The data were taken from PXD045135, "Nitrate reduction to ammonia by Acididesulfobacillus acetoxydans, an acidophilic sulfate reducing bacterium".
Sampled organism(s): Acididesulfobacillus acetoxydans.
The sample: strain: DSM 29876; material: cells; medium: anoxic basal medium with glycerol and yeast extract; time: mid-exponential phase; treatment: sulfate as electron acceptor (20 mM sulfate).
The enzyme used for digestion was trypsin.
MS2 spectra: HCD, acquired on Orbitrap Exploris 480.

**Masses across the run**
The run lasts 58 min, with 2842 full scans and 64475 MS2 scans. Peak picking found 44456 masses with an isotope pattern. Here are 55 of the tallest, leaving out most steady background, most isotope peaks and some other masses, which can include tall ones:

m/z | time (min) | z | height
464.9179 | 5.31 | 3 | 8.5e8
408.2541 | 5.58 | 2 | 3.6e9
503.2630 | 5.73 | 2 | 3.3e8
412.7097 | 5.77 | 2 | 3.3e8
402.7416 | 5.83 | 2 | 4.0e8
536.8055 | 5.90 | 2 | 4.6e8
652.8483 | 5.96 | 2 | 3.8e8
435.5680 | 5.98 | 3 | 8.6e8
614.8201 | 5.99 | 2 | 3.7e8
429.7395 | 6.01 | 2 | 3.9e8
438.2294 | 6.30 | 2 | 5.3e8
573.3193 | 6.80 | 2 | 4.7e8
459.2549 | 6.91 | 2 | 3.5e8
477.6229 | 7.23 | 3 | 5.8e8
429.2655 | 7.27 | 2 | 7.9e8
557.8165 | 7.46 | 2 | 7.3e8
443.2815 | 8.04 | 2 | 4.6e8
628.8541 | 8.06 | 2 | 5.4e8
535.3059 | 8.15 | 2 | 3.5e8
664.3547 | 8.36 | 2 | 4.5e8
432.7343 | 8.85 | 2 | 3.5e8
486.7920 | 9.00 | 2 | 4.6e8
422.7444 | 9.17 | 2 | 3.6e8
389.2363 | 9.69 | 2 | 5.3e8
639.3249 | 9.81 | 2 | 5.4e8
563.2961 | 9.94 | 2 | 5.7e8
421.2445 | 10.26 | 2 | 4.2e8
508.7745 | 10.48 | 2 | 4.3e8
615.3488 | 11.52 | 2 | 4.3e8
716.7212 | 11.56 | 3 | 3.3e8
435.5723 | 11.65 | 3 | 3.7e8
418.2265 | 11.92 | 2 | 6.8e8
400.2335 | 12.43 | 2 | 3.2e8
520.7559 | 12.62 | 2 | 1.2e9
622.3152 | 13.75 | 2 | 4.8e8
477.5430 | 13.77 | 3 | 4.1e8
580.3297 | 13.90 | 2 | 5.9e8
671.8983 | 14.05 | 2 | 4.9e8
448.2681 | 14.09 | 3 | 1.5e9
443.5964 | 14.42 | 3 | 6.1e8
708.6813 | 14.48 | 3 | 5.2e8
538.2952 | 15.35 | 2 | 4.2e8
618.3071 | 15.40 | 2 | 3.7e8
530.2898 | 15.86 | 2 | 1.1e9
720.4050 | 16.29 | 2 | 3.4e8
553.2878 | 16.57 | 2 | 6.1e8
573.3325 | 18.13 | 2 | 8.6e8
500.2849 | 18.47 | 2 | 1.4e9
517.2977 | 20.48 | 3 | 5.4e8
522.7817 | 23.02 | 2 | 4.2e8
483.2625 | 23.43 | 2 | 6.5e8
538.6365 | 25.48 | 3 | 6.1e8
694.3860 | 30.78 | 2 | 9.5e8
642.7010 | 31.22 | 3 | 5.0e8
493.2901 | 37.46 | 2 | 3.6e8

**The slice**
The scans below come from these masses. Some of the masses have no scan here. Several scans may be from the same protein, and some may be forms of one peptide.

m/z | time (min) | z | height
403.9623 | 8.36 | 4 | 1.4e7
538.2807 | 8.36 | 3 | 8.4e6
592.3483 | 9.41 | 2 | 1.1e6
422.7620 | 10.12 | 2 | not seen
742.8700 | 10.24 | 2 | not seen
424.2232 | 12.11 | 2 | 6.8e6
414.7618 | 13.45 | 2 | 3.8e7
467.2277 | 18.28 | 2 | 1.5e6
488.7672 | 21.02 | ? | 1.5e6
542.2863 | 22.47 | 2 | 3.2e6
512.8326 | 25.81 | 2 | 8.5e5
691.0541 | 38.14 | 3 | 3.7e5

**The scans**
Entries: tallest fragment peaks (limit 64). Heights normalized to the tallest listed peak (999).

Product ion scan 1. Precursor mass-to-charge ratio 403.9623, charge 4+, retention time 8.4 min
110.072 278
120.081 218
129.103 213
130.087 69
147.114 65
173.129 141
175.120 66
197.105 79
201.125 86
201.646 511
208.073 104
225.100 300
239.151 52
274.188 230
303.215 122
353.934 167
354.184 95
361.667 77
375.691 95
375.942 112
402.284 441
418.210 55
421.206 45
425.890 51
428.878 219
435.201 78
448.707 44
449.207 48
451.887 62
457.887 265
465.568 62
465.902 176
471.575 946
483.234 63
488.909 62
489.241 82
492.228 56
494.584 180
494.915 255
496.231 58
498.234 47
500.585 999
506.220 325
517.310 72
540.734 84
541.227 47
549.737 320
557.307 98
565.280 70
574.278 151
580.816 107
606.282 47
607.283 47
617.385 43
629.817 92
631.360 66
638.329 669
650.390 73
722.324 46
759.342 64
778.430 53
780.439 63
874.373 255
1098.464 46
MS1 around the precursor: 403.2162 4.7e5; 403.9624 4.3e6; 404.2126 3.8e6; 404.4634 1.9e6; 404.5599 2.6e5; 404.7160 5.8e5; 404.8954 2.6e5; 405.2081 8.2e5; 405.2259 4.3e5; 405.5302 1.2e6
Annotation: y1 +K 147.11; y2 +R 303.22; y3 +V 402.28; y3 2+ 201.65; y4 +D 517.31; y5 +N 631.36; y6 +F 778.43; y9 2+ +RPE 580.82; y10 2+ +D 638.33; y10 3+ 425.89; y11 3+ +H 471.58; y11 4+ 353.93; y12 3+ +S 500.59; y12 4+ 375.69; b2 +IS 201.13; b7 2+ 418.21; b10 2+ +FND 606.28; y1-H2O 129.10; y1-NH3 130.09; y10-NH3 2+ 629.82; b4-H2O 435.20; b8-NH3 2+ 483.23; a2 173.13; int SH-CO 197.11; int SH 225.10; int SHDR 496.23; int DRPE 498.23; imm H 110.07; imm F 120.08; y11 4+ isotope 354.18; y12 4+ isotope 375.94
Sequence: ISHDRPEFNDVRK
Confidence: 99%

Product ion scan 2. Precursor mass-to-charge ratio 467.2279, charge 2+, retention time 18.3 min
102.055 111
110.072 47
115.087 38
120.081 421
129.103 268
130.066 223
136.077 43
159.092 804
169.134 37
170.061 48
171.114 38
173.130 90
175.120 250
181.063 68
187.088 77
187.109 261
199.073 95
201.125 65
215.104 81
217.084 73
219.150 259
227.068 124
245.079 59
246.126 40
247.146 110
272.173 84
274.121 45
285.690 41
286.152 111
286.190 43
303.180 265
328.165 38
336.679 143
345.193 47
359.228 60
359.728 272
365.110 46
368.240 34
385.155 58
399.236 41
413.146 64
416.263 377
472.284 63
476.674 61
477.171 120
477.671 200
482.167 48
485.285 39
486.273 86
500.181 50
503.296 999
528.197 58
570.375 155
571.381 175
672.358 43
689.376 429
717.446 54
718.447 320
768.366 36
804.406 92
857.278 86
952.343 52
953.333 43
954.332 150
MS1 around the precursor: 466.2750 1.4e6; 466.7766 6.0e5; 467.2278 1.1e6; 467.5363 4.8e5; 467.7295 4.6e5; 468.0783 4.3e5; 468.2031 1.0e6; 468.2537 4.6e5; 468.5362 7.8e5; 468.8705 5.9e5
Annotation: y1 +R 175.12; y2 +Q 303.18; y3 +L 416.26; y4 +S 503.30; y5 +W 689.38; y5 2+ 345.19; y6 +D 804.41; b2 +ED 245.08; y2-NH3 286.15; y3-NH3 399.24; y4-H2O 485.29; y4-NH3 486.27; y5-NH3 672.36; y5-NH3 2+ 336.68; b2-H2O 227.07; b3-H2O 413.15; b4-H2O 500.18; a1 102.06; a2 217.08; int SL-CO 173.13; int SL 201.13; int WS-CO 246.13; int WS 274.12; imm W 159.09
Sequence: EDWSLQR
Confidence: 99%

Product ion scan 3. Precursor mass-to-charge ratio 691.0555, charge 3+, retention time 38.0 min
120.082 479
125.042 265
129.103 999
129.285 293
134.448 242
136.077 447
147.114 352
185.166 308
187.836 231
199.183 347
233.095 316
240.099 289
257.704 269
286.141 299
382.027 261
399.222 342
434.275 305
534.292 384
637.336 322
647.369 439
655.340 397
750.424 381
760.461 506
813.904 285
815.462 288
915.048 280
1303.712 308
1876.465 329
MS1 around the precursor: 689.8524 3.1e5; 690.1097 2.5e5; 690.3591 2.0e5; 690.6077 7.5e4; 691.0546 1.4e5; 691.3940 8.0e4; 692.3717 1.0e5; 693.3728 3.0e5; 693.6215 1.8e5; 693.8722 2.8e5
Annotation: y1 +K 147.11; y5 534.29; y6 +L 647.37; y7 +I 760.46; y12 1303.71; b6 655.34; y1-H2O 129.10; b2-NH3 240.10; b6-H2O 637.34; b7-H2O 750.42; int LGD 286.14; int LGDL 399.22
Sequence: QQLGDLIVDESIILSDGKK
Confidence: 90%

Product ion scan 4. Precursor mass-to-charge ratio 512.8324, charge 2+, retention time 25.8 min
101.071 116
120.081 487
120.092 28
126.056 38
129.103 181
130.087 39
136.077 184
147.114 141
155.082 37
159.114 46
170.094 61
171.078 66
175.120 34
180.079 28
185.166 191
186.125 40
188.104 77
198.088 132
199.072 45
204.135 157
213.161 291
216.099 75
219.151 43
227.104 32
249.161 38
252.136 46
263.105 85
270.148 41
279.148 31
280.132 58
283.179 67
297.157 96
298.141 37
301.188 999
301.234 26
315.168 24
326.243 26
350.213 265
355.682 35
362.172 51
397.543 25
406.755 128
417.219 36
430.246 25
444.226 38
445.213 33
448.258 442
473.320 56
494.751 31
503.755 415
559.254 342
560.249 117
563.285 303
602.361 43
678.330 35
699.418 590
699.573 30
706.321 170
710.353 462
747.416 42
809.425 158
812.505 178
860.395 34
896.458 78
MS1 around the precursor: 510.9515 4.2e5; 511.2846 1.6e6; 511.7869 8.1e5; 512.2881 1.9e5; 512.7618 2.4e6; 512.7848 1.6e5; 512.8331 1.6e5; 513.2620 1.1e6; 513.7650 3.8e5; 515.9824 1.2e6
Annotation: none
Sequence: not identified
A peptide near this m/z would explain some peaks: QSVFDFPGK (2+, m/z 512.76): y1 147.11; y2 204.14; b2 216.10; y3 301.19; b3 315.17; y4 448.26; y5 563.29; y6 710.35; y7 809.43; y8 896.46

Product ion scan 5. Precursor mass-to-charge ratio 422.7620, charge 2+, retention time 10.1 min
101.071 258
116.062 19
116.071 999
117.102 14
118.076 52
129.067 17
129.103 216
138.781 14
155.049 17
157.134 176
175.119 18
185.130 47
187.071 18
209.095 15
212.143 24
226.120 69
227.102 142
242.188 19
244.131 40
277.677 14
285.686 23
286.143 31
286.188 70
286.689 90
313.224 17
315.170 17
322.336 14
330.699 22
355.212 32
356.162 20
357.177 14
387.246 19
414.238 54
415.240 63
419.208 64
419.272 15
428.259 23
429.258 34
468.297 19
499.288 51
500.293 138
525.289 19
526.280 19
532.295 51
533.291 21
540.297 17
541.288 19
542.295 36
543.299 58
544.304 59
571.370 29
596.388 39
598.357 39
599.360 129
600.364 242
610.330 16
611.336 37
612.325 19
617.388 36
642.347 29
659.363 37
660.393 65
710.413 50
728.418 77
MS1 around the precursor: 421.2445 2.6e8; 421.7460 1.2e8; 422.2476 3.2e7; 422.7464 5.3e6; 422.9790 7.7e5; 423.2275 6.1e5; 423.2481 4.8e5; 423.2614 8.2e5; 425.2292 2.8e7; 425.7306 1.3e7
Annotation: y1 +R 175.12; y3 +PM(+15.99) 419.21; y4 +I 532.30; y5 +K 660.39; y5 2+ 330.70; y6 2+ +I 387.25; b2 +AI 185.13; b3 +K 313.22; y3-CH4SO 355.21; y4-CH4SO 468.30; y5-CH4SO 596.39; a2 157.13; parent-NH3 2+ 414.24
Sequence: AIKIPM(+15.99)R
Confidence: 90%

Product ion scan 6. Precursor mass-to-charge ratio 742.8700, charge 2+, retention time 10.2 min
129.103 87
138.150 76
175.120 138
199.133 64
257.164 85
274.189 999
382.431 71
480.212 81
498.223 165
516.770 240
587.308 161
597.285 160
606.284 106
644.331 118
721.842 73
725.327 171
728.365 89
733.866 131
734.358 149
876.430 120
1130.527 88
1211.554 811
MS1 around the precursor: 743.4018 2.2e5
Relative to scan 1, this peptide measures about 128.09 Da lighter. Recurring here: that scan's b10 2+. Moved by the same mass, divided by the ion's charge: scan 1's y2 to 175.12 (y1 here), y3 to 274.19 (y2 here), y9 2+ to 516.77 (y8 2+ here).
Annotation: y1 +R 175.12; y2 +V 274.19; y7 876.43; y8 2+ +R 516.77; b10 1211.55; b10 2+ 606.28; y2-NH3 257.16; y9-NH3 1130.53; parent-H2O 2+ 733.87; parent-NH3 2+ 734.36
Sequence: ISHDRPEFNDVR
Confidence: 90%

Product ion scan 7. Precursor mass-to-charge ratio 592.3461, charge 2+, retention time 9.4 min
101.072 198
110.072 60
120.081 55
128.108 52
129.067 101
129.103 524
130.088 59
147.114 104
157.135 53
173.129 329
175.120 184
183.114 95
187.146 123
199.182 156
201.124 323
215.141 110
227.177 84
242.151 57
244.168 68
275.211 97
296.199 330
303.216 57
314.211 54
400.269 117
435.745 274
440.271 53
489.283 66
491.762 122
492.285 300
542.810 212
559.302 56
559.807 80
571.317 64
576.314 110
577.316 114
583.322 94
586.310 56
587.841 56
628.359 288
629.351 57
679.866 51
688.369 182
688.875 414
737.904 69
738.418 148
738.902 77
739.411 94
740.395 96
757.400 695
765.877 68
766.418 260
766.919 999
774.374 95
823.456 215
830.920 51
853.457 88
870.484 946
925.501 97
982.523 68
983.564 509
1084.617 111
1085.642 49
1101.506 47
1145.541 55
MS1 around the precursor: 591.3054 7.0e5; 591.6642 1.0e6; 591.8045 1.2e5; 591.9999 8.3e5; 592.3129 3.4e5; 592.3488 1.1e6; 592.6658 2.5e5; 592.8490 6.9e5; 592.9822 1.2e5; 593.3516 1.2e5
Annotation: y1 +R 175.12; y2 +K 303.22; y3 +P 400.27; y5 +NN 628.36; y6 +E 757.40; y7 +L 870.48; y7 2+ 435.75; y8 +I 983.56; y8 2+ 492.29; y9 +T 1084.62; y9 2+ 542.81; b2 +VT 201.12; b3 +I 314.21; y7-NH3 853.46; b2-H2O 183.11; b3-H2O 296.20; b7-H2O 766.42; a2 173.13; int TI-CO 187.15; int IL-CO 199.18; int TI 215.14; int IL 227.18
Sequence: VTILENNPKR
Confidence: 99%

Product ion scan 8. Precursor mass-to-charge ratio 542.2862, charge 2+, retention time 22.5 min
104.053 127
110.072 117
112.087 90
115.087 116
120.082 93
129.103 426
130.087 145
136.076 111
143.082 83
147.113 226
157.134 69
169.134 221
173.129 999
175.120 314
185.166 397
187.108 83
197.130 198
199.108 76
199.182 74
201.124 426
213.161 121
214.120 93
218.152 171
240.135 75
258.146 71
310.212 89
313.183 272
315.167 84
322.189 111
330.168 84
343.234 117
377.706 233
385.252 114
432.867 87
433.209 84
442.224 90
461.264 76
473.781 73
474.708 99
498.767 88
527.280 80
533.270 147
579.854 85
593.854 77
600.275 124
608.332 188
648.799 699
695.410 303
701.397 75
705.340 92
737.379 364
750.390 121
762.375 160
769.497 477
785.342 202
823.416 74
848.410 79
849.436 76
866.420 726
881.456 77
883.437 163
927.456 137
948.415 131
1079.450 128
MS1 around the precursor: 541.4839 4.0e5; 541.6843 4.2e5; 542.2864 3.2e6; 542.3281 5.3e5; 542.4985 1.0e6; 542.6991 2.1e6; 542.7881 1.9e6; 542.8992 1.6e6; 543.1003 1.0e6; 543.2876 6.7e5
Annotation: y1 +R 175.12; y2 +F 322.19; y4 2+ +FR 313.18; y5 2+ +E 377.71; y6 +E 883.44; y6 2+ 442.22; y7 2+ +L 498.77; b2 +SL 201.12; b3 +E 330.17; b6 +EFR 762.38; y3-NH3 461.26; y4-NH3 608.33; y5-NH3 737.38; y6-NH3 866.42; a2 173.13; imm R-NH3 112.09; imm F 120.08
Sequence: SLEEFRFR
Confidence: 99%

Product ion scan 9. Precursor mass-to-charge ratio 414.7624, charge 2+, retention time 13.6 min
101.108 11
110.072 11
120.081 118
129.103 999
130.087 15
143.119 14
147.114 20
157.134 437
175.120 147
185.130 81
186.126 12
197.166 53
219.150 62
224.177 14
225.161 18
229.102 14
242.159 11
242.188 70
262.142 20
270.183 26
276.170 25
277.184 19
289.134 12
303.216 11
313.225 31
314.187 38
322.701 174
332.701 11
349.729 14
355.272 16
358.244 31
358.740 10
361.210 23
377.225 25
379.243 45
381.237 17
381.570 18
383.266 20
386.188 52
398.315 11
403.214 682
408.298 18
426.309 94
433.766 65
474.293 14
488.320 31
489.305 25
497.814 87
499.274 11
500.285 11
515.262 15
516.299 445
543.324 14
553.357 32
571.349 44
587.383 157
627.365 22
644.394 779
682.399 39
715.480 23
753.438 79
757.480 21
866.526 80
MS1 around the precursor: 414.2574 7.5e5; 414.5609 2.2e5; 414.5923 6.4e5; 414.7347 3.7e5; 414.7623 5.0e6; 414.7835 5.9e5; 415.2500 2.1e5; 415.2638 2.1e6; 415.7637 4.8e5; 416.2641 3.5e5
Compared with scan 5, this peptide measures about 16.00 Da lighter. Recurring here: that scan's b2, b3 and y1. Shifted by that mass, divided by the ion's charge: that scan's y3 to 403.21, y4 to 516.30, y5 to 644.39, y5 2+ to 322.70, y6 2+ to 379.24.
Annotation: y1 +R 175.12; y3 +PM 403.21; y4 +I 516.30; y5 +K 644.39; y5 2+ 322.70; y6 +I 757.48; y6 2+ 379.24; b2 +AI 185.13; b3 +K 313.23; b4 +I 426.31; y2-NH3 289.13; y3-NH3 386.19; y4-NH3 499.27; y5-NH3 627.37; y5-NH3 2+ 314.19; b4-H2O 408.30; a2 157.13; a4 398.32; int PM 229.10; int IK 242.19; int IKI 355.27; imm K 101.11
Sequence: AIKIPMR
Confidence: 99%
Probably co-isolated: VFKLAEHLKR (3+, m/z 414.26): y2 303.22; y4 553.36; y5 682.40; y6 753.44; y7 866.53

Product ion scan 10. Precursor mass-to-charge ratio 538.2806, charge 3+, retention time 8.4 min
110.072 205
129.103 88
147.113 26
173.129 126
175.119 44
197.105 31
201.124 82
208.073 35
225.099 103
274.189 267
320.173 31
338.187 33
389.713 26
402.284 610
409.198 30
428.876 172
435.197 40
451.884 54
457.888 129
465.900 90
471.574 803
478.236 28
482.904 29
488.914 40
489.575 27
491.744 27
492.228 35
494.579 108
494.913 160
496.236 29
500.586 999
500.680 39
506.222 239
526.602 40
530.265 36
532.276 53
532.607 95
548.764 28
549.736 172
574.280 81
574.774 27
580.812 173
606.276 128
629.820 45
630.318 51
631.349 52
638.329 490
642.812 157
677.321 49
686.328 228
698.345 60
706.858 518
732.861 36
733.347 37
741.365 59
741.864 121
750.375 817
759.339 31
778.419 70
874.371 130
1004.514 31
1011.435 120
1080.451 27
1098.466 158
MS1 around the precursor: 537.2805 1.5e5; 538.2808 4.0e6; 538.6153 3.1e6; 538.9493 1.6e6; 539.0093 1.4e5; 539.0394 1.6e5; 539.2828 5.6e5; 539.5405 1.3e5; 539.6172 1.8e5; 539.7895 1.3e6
Same neutral mass as scan 1, in a different charge state and at about the same time. Shared peaks include that scan's y1, y3, y5, y6, y9 2+, y10 2+, y11 3+ and y12 3+.
Annotation: y1 +K 147.11; y3 +VR 402.28; y5 +ND 631.35; y6 +F 778.42; y6 2+ 389.71; y8 +PE 1004.51; y9 2+ +R 580.81; y10 2+ +D 638.33; y11 2+ +H 706.86; y11 3+ 471.57; y12 2+ +S 750.38; y12 3+ 500.59; b2 +IS 201.12; b3 +H 338.19; b8 2+ 491.74; b9 2+ +N 548.76; b10 2+ +D 606.28; y1-H2O 129.10; y10-NH3 2+ 629.82; y11-NH3 2+ 698.35; y12-H2O 2+ 741.37; y12-NH3 2+ 741.86; b3-H2O 320.17; b4-H2O 435.20; b7-H2O 2+ 409.20; a2 173.13; parent-H2O 3+ 532.28; parent-NH3 3+ 532.61; int SH-CO 197.11; int SH 225.10; imm H 110.07; y10-NH3 2+ isotope 630.32
Sequence: ISHDRPEFNDVRK
Confidence: 99%

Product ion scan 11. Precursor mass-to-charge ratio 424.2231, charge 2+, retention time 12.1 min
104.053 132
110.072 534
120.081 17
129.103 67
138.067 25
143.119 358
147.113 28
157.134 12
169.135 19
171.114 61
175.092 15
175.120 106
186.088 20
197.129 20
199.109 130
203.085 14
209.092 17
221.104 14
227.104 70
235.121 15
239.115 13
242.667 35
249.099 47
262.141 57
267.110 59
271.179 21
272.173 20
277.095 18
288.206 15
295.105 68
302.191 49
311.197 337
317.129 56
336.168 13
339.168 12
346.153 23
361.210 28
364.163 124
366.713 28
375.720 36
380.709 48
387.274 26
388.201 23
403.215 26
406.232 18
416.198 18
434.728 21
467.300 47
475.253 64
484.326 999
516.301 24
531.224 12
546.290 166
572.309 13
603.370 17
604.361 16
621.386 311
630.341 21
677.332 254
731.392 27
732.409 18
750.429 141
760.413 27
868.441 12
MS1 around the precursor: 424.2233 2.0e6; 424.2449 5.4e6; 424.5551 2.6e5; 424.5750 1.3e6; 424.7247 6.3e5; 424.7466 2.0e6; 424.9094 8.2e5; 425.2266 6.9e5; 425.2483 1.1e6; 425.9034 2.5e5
Annotation: y1 +K 147.11; y2 +D 262.14; y3 +V 361.21; y4 +N 475.25; y5 +A 546.29; y6 +M 677.33; y6 2+ 339.17; b2 +GL 171.11; y1-H2O 129.10; a2 143.12; int MAN 317.13; int MANV 416.20; imm M 104.05
Sequence: GLMANVDK
Confidence: 99%
Probably co-isolated: KFKHTNIMPR (3+, m/z 424.58): y1 175.12; y2 272.17; y3 403.22; y4 516.30; y5 630.34; y6 731.39

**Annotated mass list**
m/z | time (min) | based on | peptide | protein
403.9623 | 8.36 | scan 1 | ISHDRPEFNDVRK | UPF0229 protein ABC1477 (A0A8S0XWT2)
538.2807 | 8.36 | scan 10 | ISHDRPEFNDVRK | UPF0229 protein ABC1477 (A0A8S0XWT2)
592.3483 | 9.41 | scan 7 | VTILENNPKR | Alanine dehydrogenase (A0A8S0W2B4)
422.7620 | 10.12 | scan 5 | AIKIPM(+15.99)R | UPF0229 protein ABC1477 (A0A8S0XWT2)
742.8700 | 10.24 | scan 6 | ISHDRPEFNDVR | UPF0229 protein ABC1477 (A0A8S0XWT2)
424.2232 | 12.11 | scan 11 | GLMANVDK | UPF0229 protein ABC1477 (A0A8S0XWT2)
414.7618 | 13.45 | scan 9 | AIKIPMR | UPF0229 protein ABC1477 (A0A8S0XWT2)
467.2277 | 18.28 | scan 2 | EDWSLQR | UPF0229 protein ABC1477 (A0A8S0XWT2)
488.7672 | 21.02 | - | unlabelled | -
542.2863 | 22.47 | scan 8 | SLEEFRFR | UPF0229 protein ABC1477 (A0A8S0XWT2)
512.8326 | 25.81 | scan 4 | unlabelled | -
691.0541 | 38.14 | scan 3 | QQLGDLIVDESIILSDGKK | UPF0229 protein ABC1477 (A0A8S0XWT2)

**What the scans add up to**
- Scans 1, 2, 3, 5, 6, 8, 9, 10 and 11: 7 peptides of UPF0229 protein ABC1477 (DEACI_1901, A0A8S0XWT2). These scans cover residues 10-16, 35-68, 145-157 and 159-166 of its 452 residues.